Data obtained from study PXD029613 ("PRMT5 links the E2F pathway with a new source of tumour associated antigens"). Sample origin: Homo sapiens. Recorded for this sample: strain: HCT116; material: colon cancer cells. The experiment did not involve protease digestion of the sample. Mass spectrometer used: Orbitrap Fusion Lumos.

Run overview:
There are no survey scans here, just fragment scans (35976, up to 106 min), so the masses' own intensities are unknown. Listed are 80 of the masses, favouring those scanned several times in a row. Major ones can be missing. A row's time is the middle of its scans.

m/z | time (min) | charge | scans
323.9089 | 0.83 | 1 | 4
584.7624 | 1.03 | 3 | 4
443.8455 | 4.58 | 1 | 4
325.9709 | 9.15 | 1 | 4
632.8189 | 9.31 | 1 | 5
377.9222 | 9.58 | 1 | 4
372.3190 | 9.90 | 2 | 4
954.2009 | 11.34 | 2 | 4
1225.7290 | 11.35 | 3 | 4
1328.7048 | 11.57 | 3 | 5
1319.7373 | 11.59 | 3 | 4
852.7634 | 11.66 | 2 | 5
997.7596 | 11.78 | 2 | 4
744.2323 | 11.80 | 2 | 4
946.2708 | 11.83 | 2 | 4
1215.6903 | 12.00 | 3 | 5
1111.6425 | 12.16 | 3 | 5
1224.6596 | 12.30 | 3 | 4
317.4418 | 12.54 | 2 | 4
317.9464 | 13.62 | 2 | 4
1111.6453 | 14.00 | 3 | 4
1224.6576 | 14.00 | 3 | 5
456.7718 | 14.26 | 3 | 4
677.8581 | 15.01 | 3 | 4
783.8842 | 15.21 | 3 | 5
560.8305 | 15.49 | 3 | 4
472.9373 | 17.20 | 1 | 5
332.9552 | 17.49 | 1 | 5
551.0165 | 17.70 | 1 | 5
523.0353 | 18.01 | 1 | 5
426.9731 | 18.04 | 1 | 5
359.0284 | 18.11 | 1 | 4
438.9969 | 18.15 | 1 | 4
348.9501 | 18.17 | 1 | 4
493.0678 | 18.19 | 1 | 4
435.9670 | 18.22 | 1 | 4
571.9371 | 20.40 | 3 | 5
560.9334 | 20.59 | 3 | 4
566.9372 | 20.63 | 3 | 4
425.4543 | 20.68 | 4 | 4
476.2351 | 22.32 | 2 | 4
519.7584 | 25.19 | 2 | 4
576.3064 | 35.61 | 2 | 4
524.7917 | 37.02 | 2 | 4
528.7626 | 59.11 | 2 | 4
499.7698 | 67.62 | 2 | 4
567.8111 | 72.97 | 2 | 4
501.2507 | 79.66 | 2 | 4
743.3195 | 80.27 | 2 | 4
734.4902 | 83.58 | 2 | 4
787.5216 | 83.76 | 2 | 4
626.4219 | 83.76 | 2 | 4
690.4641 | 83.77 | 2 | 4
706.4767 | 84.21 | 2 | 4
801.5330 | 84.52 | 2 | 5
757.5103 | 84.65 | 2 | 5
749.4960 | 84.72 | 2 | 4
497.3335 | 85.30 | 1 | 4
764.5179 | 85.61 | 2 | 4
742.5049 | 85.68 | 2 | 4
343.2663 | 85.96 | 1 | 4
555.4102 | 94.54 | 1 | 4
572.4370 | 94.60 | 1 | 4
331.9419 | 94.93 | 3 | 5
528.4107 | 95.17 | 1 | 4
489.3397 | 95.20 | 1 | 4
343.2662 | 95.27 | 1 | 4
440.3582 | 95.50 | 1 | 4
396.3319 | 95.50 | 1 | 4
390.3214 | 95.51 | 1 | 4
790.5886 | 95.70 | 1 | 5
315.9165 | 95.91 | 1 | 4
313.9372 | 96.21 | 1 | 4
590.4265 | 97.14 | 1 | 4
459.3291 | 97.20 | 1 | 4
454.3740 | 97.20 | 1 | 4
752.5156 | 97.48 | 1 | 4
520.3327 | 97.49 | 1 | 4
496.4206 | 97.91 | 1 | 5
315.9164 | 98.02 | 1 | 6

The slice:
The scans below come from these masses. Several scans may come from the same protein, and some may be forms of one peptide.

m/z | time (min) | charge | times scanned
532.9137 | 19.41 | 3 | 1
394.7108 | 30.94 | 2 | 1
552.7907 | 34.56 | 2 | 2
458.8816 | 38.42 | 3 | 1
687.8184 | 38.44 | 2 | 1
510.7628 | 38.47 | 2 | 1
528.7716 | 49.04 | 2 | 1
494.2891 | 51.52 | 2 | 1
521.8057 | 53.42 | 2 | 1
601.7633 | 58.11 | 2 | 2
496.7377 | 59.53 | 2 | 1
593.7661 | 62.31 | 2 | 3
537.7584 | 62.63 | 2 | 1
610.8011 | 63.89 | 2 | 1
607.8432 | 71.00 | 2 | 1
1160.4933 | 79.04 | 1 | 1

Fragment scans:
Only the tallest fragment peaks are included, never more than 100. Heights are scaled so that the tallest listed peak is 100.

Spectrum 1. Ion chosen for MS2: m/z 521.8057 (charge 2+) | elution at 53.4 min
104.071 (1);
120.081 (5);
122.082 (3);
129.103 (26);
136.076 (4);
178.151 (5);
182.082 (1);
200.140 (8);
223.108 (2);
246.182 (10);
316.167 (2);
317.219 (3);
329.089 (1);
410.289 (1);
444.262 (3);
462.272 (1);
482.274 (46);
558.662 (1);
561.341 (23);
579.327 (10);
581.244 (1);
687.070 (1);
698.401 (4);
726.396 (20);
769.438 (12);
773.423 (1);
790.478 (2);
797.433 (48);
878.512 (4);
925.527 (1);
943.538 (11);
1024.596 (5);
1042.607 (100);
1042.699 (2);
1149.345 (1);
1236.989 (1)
Rank 1: RLPDPFAKV [99%]
Source protein: E3 ubiquitin-protein ligase SMURF2 (SMURF2, Q9HAU4)
Annotation:
1042.61 → p
797.43 → b7
482.27 → b4
561.34 → y5
726.40 → b6
769.44 → a7
579.33 → b5
246.18 → y2
200.14 → internal AK
120.08 → imm. F
698.40 → a6
317.22 → y3
444.26 → internal PFAK
316.17 → internal PFA
925.53 → b8
773.42 → y7

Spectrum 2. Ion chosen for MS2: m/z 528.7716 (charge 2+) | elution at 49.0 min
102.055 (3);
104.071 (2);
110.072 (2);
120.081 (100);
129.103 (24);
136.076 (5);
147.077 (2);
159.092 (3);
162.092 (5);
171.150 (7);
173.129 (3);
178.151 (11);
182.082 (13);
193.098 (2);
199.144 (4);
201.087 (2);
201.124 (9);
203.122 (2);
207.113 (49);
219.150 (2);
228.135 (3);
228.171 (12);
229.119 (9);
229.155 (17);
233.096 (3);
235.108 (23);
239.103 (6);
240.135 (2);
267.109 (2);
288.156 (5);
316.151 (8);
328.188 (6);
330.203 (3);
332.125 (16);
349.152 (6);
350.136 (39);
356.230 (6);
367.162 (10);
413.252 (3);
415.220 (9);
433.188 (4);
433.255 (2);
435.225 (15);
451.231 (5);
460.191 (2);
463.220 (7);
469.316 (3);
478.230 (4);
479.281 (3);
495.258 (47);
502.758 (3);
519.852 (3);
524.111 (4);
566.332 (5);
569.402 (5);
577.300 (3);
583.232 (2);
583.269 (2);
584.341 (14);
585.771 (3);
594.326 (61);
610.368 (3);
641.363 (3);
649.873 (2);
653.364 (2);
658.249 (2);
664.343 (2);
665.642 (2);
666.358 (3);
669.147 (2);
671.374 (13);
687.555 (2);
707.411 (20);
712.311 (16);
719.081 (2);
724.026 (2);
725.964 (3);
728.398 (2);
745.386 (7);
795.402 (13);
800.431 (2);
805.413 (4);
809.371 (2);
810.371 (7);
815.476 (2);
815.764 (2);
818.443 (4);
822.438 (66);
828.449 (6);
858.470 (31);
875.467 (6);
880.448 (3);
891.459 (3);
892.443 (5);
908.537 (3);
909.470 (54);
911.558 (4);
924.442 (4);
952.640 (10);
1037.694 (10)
Rank 1: FSDIVKQGY [99%]
Source protein: Docking protein 4 (DOK4, Q8TEW6)
Annotation:
120.08 → imm. F
822.44 → y7
594.33 → y5
909.47 → y8
207.11 → a2
495.26 → y4
350.14 → b3
235.11 → b2
707.41 → y6
332.13 → b3-H2O
435.23 → a4
182.08 → y1
228.17 → internal VK
367.16 → y3
201.12 → internal DI-CO
415.22 → internal SDIV
229.12 → internal DI
316.15 → internal SDI
463.22 → b4
356.23 → internal VKQ
349.15 → y3-H2O
239.10 → y2
328.19 → internal DIV
875.47 → b8
892.44 → y8-NH3
136.08 → imm. Y
478.23 → y4-NH3
818.44 → b7
805.41 → y7-NH3
413.25 → internal VKQG
577.30 → y5-NH3
891.46 → y8-H2O
469.32 → internal IVKQ
800.43 → b7-H2O

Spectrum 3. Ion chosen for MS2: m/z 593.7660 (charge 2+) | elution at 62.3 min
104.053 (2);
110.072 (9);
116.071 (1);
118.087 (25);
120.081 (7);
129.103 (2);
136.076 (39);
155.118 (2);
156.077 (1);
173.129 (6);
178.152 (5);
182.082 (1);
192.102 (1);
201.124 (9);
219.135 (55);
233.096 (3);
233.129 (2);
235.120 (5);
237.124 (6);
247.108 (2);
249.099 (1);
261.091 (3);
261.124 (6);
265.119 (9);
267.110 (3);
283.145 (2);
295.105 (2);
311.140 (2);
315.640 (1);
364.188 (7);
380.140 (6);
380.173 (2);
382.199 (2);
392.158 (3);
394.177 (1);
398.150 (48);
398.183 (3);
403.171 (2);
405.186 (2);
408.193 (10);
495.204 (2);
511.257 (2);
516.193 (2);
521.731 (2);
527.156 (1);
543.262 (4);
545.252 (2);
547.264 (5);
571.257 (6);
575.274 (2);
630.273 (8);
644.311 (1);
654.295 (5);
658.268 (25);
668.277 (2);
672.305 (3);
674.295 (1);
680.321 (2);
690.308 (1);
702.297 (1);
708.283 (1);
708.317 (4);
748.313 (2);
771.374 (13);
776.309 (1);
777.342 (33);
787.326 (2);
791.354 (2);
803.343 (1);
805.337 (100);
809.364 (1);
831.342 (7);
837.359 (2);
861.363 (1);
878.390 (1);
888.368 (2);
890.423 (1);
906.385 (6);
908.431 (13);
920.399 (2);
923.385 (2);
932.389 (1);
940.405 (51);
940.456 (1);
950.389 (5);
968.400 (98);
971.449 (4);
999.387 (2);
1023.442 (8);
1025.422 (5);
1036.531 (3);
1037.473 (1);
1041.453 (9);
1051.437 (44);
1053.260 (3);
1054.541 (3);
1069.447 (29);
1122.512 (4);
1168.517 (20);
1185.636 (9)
Rank 1: MEHPYFYTV [99%]
Source protein: Casein kinase II subunit alpha (CSNK2A1, P68400) (or a close relative)
Annotation:
805.34 → b6
968.40 → b7
219.14 → y2
940.41 → a7
398.15 → b3
1051.44 → b8-H2O
136.08 → imm. Y
777.34 → a6
1069.45 → b8
658.27 → b5
118.09 → y1
908.43 → y7-H2O
771.37 → y6-H2O
408.19 → internal PYF
201.12 → y2-H2O
110.07 → imm. H
265.12 → internal YT
1041.45 → a8
630.27 → a5
120.08 → imm. F
364.19 → y3-H2O
571.26 → internal PYFY
261.12 → internal PY
380.14 → b3-H2O
237.12 → internal YT-CO
950.39 → b7-H2O
235.12 → internal HP
672.31 → internal PYFYT
233.10 → a2
398.18 → internal HPY
267.11 → internal EH
261.09 → b2
283.15 → internal YF-CO
403.17 → b6^2
511.26 → y4-H2O
233.13 → internal PY-CO
247.11 → internal YT-H2O
495.20 → b4
545.25 → internal HPYF
787.33 → b6-H2O
382.20 → y3
311.14 → internal YF
104.05 → imm. M
1037.47 → y8-H2O
249.10 → internal EH-H2O

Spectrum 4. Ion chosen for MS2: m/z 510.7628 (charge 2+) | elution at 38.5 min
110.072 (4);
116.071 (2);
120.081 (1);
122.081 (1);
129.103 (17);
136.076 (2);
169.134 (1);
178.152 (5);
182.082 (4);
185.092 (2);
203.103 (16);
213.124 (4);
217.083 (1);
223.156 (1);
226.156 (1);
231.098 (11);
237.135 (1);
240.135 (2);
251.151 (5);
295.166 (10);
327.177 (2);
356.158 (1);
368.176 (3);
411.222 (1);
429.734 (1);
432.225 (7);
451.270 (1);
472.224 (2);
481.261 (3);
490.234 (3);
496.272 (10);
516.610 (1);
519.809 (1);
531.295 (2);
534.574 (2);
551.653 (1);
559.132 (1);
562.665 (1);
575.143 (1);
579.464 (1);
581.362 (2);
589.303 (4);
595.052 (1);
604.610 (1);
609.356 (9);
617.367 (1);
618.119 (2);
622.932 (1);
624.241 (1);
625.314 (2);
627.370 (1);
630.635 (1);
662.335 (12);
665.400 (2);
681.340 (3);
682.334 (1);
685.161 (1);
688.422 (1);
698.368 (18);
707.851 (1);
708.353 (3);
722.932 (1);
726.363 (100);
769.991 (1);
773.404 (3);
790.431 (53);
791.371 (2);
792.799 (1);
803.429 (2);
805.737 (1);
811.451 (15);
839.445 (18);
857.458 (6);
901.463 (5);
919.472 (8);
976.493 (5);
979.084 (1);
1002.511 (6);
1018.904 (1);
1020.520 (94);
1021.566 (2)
Rank 1: TEKMVHIY [99%]
Source protein: E3 ubiquitin-protein ligase RFWD3 (RFWD3, Q6PCD5)
Annotation:
726.36 → b6
1020.52 → p
790.43 → y6
698.37 → a6
839.45 → b7
203.10 → a2
811.45 → a7
662.34 → y5
231.10 → b2
496.27 → internal KMVH
295.17 → y2
919.47 → y7
432.23 → y3
901.46 → y7-H2O
251.15 → internal HI
589.30 → b5
182.08 → y1
110.07 → imm. H
481.26 → internal MVHI
490.23 → b4
368.18 → internal MVH
708.35 → b6-H2O
773.40 → y6-NH3
531.30 → y4
136.08 → imm. Y
472.22 → b4-H2O
237.14 → internal VH
411.22 → b7-H2O^2
223.16 → internal HI-CO

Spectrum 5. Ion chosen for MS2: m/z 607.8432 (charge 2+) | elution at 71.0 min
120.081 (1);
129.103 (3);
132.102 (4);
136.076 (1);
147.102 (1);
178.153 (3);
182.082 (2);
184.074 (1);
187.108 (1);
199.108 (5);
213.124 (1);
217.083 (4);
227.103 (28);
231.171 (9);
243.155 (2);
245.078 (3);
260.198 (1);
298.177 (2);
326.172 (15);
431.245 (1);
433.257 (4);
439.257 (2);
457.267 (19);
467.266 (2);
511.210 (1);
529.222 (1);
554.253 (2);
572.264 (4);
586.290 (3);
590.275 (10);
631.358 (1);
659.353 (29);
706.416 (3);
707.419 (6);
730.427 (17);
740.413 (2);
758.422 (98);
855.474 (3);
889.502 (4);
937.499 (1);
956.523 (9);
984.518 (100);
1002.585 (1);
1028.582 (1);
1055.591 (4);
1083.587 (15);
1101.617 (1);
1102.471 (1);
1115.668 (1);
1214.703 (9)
Rank 1: RLYPEVPEVL [99%]
Source protein: Magnesium-dependent phosphatase 1 (MDP1, Q86V88)
Annotation:
984.52 → b8
758.42 → b6
659.35 → b5
227.10 → internal PE
457.27 → y4
730.43 → a6
326.17 → internal PEV
1083.59 → b9
231.17 → y2
956.52 → a8
199.11 → internal PE-CO
132.10 → y1
433.26 → b3
1055.59 → a9
855.47 → b7
439.26 → y4-H2O
740.41 → b6-H2O
136.08 → imm. Y
631.36 → a5

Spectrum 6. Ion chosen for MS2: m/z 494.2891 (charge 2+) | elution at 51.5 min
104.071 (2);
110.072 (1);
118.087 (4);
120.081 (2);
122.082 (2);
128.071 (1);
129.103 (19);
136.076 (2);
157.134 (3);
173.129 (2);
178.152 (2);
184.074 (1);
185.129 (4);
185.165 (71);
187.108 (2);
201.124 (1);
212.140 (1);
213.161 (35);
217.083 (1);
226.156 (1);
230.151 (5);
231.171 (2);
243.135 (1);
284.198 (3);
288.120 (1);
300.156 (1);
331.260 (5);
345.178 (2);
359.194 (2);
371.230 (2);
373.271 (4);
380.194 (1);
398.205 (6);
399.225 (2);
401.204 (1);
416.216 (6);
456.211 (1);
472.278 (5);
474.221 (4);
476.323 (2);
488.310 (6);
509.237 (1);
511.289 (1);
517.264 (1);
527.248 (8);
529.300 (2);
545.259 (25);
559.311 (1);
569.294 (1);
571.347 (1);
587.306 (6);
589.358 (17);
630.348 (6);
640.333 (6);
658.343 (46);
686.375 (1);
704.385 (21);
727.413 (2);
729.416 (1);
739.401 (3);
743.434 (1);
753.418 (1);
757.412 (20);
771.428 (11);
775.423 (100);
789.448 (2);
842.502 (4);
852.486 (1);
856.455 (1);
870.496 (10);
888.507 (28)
Rank 1: VLADTKELV [99%]
Source protein: Perilipin-3 (PLIN3, O60664)
Annotation:
775.42 → y7
185.17 → a2
213.16 → b2
888.51 → y8
704.39 → y6
757.41 → b7
589.36 → y5
870.50 → b8
488.31 → y4
416.22 → internal ADTK
230.15 → internal TK
472.28 → internal TKEL
118.09 → y1
474.22 → internal DTKE
185.13 → internal LA
842.50 → a8
739.40 → b7-H2O
157.13 → internal LA-CO
284.20 → b3
345.18 → internal DTK
359.19 → internal TKE
399.23 → b4
231.17 → y2
371.23 → a4
212.14 → internal TK-H2O
686.38 → y6-H2O
571.35 → y5-H2O
401.20 → internal LADT
243.14 → internal EL
288.12 → internal ADT
729.42 → a7
852.49 → b8-H2O
217.08 → internal DT
300.16 → internal LAD

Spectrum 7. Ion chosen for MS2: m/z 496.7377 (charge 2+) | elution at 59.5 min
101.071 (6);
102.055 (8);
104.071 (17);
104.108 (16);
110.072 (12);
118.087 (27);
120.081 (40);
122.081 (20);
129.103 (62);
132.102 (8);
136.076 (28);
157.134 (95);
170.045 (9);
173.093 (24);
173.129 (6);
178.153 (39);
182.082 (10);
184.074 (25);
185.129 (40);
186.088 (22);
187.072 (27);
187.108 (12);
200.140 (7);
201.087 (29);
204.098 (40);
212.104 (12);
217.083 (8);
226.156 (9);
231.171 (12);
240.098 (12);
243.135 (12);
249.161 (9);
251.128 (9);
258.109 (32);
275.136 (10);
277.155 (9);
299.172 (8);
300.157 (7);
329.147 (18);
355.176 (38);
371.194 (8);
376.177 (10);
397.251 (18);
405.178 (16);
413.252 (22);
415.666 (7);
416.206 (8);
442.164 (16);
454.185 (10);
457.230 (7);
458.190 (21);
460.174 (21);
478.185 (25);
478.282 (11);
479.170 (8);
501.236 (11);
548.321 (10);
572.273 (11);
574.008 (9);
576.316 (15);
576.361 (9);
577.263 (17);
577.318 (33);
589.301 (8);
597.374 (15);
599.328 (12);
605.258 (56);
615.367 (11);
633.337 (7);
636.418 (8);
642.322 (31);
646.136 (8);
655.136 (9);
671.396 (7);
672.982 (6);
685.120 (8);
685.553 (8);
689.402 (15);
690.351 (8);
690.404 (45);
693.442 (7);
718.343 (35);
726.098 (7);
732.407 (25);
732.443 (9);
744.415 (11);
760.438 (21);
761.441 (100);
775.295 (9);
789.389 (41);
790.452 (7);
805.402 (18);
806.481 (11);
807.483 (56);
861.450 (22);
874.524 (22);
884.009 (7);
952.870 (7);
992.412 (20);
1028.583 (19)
Rank 1: AEQEFLANA [99%]
Source protein: 18S rRNA aminocarboxypropyltransferase (TSR3, Q9UJK0)
Annotation:
605.26 → b5
120.08 → imm. F
204.10 → y2
718.34 → b6
258.11 → y3-NH3
201.09 → b2
187.07 → y2-NH3
173.09 → a2
186.09 → y2-H2O
458.19 → b4
329.15 → b3
577.26 → a5
405.18 → internal QEF
275.14 → y3
690.35 → a6
371.19 → y4-NH3
102.06 → imm. E
101.07 → imm. Q
Probable co-eluting peptide: ALNGKLYIV [z=2] - y1 118.09, b2 185.13, y2 231.17, b3 299.17, b6 597.37, b7 760.44, y7 806.48

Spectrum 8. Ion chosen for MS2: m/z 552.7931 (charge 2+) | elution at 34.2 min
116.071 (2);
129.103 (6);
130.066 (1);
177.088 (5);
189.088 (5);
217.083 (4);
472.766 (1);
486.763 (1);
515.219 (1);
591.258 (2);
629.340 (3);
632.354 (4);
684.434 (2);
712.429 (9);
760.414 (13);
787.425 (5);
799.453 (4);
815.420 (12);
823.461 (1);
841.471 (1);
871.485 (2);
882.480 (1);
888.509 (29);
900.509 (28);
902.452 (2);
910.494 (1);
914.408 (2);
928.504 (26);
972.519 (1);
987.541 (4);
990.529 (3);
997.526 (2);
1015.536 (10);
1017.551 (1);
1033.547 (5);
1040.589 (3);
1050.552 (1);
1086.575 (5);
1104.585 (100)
Rank 1: SEKQRWISA [99%]
Source protein: Rho guanine nucleotide exchange factor 19 (ARHGEF19, Q8IW93)
Annotation:
1104.59 → p
888.51 → y7
900.51 → a7
928.50 → b7
760.41 → y6
815.42 → b6
1015.54 → b8
787.43 → a6
177.09 → y2
189.09 → a2
632.35 → y5
217.08 → b2
987.54 → a8
629.34 → b5
997.53 → b8-H2O
871.49 → y7-NH3
910.49 → b7-H2O
1017.55 → y8

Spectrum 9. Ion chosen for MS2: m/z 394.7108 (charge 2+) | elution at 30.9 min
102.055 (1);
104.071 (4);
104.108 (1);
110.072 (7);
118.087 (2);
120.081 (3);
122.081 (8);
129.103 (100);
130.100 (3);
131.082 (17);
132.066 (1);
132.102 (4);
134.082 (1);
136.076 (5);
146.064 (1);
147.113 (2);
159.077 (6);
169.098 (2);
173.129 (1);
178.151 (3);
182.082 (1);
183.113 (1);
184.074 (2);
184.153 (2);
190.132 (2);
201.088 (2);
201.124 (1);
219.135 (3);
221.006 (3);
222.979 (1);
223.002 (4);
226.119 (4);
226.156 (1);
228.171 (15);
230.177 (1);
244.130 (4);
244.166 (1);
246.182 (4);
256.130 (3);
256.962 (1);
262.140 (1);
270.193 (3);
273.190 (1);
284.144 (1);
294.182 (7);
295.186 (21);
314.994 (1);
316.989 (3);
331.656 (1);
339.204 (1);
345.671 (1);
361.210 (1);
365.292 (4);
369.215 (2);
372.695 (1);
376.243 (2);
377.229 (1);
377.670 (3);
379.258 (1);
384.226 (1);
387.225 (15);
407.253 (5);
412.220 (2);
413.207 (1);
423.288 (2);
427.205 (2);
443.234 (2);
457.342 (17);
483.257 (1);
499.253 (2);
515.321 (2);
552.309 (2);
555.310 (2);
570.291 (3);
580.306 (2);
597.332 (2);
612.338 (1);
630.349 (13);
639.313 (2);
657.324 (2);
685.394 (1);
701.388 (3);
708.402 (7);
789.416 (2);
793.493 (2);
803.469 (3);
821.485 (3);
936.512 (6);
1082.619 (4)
Rank 1: SADKPASL [99%]
Source protein: Death-inducer obliterator 1 (DIDO1, Q9BTC0)
Annotation:
131.08 → a2
387.23 → y4
630.35 → y6
159.08 → b2
132.10 → y1
701.39 → y7
219.14 → y2
570.29 → b6
657.32 → b7
515.32 → y5
369.22 → y4-H2O
499.25 → b5
639.31 → b7-H2O
612.34 → y6-H2O
201.12 → y2-H2O

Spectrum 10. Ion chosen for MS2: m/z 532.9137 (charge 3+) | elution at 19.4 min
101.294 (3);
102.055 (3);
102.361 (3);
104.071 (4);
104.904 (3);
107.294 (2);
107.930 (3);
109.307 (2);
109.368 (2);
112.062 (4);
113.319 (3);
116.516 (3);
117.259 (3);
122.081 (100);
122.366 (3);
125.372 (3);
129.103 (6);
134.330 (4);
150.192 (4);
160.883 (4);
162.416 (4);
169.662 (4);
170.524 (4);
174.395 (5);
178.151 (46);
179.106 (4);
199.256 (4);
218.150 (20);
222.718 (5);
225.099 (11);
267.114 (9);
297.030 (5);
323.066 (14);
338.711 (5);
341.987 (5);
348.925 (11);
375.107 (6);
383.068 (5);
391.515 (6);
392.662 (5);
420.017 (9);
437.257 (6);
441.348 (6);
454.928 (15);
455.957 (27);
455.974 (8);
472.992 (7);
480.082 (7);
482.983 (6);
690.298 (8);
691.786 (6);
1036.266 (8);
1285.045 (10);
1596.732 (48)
Rank 1: unassigned

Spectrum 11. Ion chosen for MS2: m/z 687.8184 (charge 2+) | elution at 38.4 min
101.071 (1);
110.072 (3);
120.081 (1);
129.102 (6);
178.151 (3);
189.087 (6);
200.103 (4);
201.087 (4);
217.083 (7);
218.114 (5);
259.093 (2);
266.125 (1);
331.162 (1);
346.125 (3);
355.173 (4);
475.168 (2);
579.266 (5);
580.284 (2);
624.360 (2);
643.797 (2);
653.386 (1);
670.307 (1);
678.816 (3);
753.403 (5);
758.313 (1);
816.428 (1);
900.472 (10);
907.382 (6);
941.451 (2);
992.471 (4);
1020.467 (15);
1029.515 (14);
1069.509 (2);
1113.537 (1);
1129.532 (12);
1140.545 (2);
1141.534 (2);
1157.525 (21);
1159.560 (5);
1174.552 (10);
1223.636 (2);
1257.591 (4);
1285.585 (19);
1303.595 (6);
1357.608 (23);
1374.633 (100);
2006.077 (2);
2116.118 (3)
Rank 1: SEEEFERIHQA [99%]
Source protein: Nuclear factor related to kappa-B-binding protein (NFRKB, Q6P4R8)
Annotation:
1374.63 → p
1157.53 → b9
1285.59 → b10
1020.47 → b8
1029.52 → y8
1129.53 → a9
900.47 → y7
217.08 → b2
907.38 → b7
189.09 → a2
218.11 → y2
579.27 → b9^2
753.40 → y6
201.09 → y2-NH3
992.47 → a8
355.17 → y3
200.10 → y2-H2O
1257.59 → a10
346.13 → b3
110.07 → imm. H
678.82 → p-H2O^2
624.36 → y5
475.17 → b4
1140.55 → y9-H2O
259.09 → internal EE
1141.53 → y9-NH3
120.08 → imm. F
101.07 → imm. Q
266.13 → internal HQ

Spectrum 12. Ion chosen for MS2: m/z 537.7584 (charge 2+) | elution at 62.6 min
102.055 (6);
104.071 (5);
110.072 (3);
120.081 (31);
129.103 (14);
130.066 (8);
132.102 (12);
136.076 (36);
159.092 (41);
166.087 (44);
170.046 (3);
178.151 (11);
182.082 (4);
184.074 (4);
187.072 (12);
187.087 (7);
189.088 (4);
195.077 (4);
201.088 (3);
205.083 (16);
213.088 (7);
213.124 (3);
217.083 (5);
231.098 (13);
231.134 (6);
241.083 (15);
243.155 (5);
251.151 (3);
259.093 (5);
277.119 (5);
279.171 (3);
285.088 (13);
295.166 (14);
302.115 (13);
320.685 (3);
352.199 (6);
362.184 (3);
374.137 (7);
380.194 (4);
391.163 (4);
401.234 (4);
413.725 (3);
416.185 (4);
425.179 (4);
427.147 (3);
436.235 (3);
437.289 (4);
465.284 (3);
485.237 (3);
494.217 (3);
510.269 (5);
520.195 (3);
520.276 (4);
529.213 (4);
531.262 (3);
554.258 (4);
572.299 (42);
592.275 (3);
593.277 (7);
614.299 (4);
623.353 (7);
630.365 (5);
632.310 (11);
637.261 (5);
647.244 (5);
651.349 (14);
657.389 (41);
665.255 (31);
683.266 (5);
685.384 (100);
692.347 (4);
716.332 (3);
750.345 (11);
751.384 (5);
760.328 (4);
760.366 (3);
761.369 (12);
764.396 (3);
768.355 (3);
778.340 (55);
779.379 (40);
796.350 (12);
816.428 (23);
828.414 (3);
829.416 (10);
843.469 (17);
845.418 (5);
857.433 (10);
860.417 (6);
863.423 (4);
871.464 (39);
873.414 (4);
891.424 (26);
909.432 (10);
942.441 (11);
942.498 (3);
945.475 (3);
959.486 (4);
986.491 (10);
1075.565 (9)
Rank 1: EEGETHLIF [99%]
Source protein: Peptide-N(4)-(N-acetyl-beta-glucosaminyl)asparagine amidase (NGLY1, Q96IV0)
Annotation:
778.34 → b7-H2O
166.09 → y1
665.26 → b6-H2O
120.08 → imm. F
891.42 → b8-H2O
816.43 → y7
241.08 → b2-H2O
231.10 → a2
796.35 → b7
909.43 → b8
102.06 → a1
352.20 → internal THL
683.27 → b6
259.09 → b2
630.37 → y5
425.18 → internal GETH
110.07 → imm. H
465.28 → internal THLI
279.17 → y2
945.48 → y8
427.15 → b4-H2O
768.36 → a7

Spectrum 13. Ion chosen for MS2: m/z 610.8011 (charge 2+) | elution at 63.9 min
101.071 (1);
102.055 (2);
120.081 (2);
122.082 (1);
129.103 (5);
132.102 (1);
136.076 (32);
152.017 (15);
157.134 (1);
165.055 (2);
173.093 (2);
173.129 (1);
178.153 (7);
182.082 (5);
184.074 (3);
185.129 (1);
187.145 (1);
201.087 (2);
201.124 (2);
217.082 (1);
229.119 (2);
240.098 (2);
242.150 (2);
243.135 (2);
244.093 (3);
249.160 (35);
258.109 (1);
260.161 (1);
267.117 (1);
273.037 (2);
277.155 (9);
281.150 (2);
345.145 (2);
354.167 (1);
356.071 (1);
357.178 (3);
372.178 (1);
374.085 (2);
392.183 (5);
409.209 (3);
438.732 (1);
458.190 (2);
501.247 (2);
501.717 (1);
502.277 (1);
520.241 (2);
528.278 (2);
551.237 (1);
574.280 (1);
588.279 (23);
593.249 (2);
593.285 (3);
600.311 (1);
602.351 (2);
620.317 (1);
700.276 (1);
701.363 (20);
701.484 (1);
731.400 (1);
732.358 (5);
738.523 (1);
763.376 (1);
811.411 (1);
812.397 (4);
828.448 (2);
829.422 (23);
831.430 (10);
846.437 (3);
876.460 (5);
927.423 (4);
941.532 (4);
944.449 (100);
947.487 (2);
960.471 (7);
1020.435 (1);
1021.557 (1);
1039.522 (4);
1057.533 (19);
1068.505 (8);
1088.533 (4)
Rank 1: YLDQISRYY [99%]
Source protein: Proteasome activator complex subunit 3 (PSME3, P61289)
Annotation:
944.45 → y7
249.16 → a2
136.08 → imm. Y
588.28 → y4
829.42 → y6
701.36 → y5
1057.53 → y8
277.16 → b2
876.46 → b7
392.18 → b3
182.08 → y1
927.42 → y7-NH3
812.40 → y6-NH3
1039.52 → b8
244.09 → internal DQ
357.18 → internal LDQ
501.25 → y3
520.24 → b4
242.15 → internal QI
201.12 → internal IS
345.15 → y2
229.12 → internal LD
173.13 → internal IS-CO
101.07 → imm. Q
811.41 → y6-H2O
438.73 → b7^2

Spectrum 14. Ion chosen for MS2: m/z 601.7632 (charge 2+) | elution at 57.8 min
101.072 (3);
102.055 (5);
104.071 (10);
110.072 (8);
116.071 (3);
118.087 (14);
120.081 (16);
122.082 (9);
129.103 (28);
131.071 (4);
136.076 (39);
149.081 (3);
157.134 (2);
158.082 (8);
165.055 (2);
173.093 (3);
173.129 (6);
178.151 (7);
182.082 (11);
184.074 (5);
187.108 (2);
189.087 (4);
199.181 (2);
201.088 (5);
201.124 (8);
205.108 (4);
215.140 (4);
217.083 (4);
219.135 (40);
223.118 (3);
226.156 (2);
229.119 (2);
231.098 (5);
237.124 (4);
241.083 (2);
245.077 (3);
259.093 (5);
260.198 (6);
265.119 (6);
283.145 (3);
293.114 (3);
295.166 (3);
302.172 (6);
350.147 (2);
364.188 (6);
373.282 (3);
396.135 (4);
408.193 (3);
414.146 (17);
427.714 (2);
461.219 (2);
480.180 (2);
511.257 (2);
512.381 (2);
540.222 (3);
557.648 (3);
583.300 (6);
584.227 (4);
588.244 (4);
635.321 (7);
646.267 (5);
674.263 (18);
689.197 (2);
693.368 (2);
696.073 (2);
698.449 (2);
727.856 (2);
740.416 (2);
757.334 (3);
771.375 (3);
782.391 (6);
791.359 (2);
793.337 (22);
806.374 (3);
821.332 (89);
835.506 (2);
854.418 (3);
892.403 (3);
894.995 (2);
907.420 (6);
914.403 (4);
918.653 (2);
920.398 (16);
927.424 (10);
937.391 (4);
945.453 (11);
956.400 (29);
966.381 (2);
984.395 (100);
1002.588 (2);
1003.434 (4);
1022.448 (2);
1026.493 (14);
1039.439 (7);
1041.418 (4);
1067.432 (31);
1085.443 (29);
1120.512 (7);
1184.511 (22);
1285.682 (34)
Compared with scan 3, the neutral mass is about 15.99 Da heavier. The peaks in common include that scan's y1 and y2. Moved by the same mass: that scan's b3 to 414.15, b5 to 674.26, b6 to 821.33, b7 to 984.40, b8 to 1085.44.
Rank 1: M[Oxidation]EHPYFYTV [99%]
Source protein: Casein kinase II subunit alpha (CSNK2A1, P68400) (or a close relative)
Annotation:
984.40 → b7
821.33 → b6
219.14 → y2
136.08 → imm. Y
1067.43 → b8-H2O
956.40 → a7
1085.44 → b8
793.34 → a6
674.26 → b5
414.15 → b3
120.08 → imm. F
920.40 → b7-CH4SO
118.09 → y1
201.12 → y2-H2O
110.07 → imm. H
265.12 → internal YT
364.19 → y3-H2O
646.27 → a5
102.06 → imm. E
237.12 → internal YT-CO
396.14 → b3-H2O
771.38 → y6-H2O
757.33 → b6-CH4SO
408.19 → internal PYF
511.26 → y4-H2O
966.38 → b7-H2O
350.15 → b3-CH4SO

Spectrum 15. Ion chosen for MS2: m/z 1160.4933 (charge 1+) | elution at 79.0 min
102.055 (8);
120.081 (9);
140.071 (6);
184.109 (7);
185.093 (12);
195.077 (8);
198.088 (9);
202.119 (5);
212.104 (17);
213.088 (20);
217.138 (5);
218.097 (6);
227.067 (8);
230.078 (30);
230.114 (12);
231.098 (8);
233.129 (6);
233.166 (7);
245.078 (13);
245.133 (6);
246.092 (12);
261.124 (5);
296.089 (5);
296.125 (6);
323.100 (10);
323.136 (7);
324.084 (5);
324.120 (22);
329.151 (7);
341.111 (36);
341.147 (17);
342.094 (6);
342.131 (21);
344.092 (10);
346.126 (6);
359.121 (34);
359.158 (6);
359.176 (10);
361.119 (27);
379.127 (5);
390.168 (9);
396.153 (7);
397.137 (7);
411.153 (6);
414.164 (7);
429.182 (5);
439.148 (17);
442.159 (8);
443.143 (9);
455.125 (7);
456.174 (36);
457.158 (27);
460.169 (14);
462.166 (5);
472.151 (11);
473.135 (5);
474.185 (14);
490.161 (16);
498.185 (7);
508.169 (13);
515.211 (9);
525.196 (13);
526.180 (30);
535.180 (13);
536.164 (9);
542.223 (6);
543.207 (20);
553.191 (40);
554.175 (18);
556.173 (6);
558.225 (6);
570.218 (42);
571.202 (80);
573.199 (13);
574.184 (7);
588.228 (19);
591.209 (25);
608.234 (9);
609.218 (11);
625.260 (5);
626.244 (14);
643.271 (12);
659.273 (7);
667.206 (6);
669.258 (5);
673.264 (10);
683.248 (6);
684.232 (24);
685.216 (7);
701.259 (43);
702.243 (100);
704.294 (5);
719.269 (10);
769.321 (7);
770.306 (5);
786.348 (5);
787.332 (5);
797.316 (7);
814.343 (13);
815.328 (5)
Rank 1: QTEDNMLFY [99%]
Source protein: Regulator of MON1-CCZ1 complex (RMC1, Q96DM3)
Annotation:
702.24 → b6-NH3
571.20 → b5-NH3
701.26 → b6-H2O
570.22 → b5-H2O
341.11 → internal EDN-H2O
456.17 → b4-H2O
359.12 → internal EDN
361.12 → internal DNM
457.16 → b4-NH3
588.23 → b5
490.16 → internal EDNM
474.19 → b4
460.17 → internal TEDN
814.34 → b7-H2O
230.11 → b2
359.18 → internal NML
719.27 → b6
120.08 → imm. F
102.06 → imm. E
329.15 → y2
359.16 → b3
346.13 → internal TED
202.12 → a2
815.33 → b7-NH3

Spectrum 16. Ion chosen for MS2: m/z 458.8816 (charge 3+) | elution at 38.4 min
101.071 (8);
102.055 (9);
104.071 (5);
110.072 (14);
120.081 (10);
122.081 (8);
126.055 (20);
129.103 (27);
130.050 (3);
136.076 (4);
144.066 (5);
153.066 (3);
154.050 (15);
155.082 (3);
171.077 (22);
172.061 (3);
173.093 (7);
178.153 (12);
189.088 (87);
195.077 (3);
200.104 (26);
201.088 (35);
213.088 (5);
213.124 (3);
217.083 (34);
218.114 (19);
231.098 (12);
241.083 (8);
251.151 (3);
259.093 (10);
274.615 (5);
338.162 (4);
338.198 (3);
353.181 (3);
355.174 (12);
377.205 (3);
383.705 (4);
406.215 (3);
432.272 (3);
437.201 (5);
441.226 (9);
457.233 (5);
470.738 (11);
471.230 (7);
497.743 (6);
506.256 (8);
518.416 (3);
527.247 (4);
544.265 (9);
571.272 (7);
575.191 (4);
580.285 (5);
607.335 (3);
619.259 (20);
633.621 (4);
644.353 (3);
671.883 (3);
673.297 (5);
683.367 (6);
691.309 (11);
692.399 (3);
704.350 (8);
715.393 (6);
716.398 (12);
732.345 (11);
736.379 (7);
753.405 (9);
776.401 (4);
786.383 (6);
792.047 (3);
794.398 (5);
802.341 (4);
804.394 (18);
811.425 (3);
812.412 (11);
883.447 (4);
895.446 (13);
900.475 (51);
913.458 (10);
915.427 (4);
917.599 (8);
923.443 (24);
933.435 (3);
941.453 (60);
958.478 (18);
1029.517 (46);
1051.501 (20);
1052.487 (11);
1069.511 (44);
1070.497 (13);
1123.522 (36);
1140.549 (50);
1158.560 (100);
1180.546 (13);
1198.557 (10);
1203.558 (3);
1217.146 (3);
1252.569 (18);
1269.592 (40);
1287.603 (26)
The same neutral mass as scan 11, in a different charge state and at about the same time. The peaks in common include scan 11's b2, y2, y3, y6, y7 and y8.
Rank 1: SEEEFERIHQA [99%]
Source protein: Nuclear factor related to kappa-B-binding protein (NFRKB, Q6P4R8)
Annotation:
1158.56 → y9
189.09 → a2
900.48 → y7
1140.55 → y9-H2O
1029.52 → y8
1269.59 → y10-H2O
201.09 → y2-NH3
217.08 → b2
1287.60 → y10
200.10 → y2-H2O
218.11 → y2
110.07 → imm. H
231.10 → internal EE-CO
355.17 → y3
120.08 → imm. F
259.09 → internal EE
753.41 → y6
102.06 → imm. E
241.08 → internal EE-H2O
101.07 → imm. Q
506.26 → y8-H2O^2
736.38 → y6-NH3
571.27 → y9-NH3^2
883.45 → y7-NH3
377.21 → y6^2
251.15 → internal IH
607.34 → y5-NH3

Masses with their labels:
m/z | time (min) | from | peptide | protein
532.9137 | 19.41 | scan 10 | not assigned | -
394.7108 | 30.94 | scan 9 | SADKPASL | DIDO1
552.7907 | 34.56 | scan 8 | SEKQRWISA | ARHGEF19
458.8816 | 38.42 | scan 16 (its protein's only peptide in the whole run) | SEEEFERIHQA | NFRKB (rests on one peptide)
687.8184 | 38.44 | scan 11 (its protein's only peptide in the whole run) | SEEEFERIHQA | NFRKB (rests on one peptide)
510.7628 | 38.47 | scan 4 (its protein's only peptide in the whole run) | TEKMVHIY | RFWD3 (rests on one peptide)
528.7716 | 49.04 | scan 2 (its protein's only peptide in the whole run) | FSDIVKQGY | DOK4 (rests on one peptide)
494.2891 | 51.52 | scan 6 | VLADTKELV | PLIN3
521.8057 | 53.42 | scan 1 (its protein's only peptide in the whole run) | RLPDPFAKV | SMURF2 (rests on one peptide)
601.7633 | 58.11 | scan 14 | M[Oxidation]EHPYFYTV | CSNK2A1 (or a close relative)
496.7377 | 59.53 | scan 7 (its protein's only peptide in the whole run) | AEQEFLANA | TSR3 (rests on one peptide)
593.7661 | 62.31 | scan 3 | MEHPYFYTV | CSNK2A1 (or a close relative)
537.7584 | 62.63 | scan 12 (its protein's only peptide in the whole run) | EEGETHLIF | NGLY1 (rests on one peptide)
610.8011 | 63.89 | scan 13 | YLDQISRYY | PSME3
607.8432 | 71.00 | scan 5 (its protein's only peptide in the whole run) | RLYPEVPEVL | MDP1 (rests on one peptide)
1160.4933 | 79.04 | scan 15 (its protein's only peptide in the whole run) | QTEDNMLFY | RMC1 (rests on one peptide)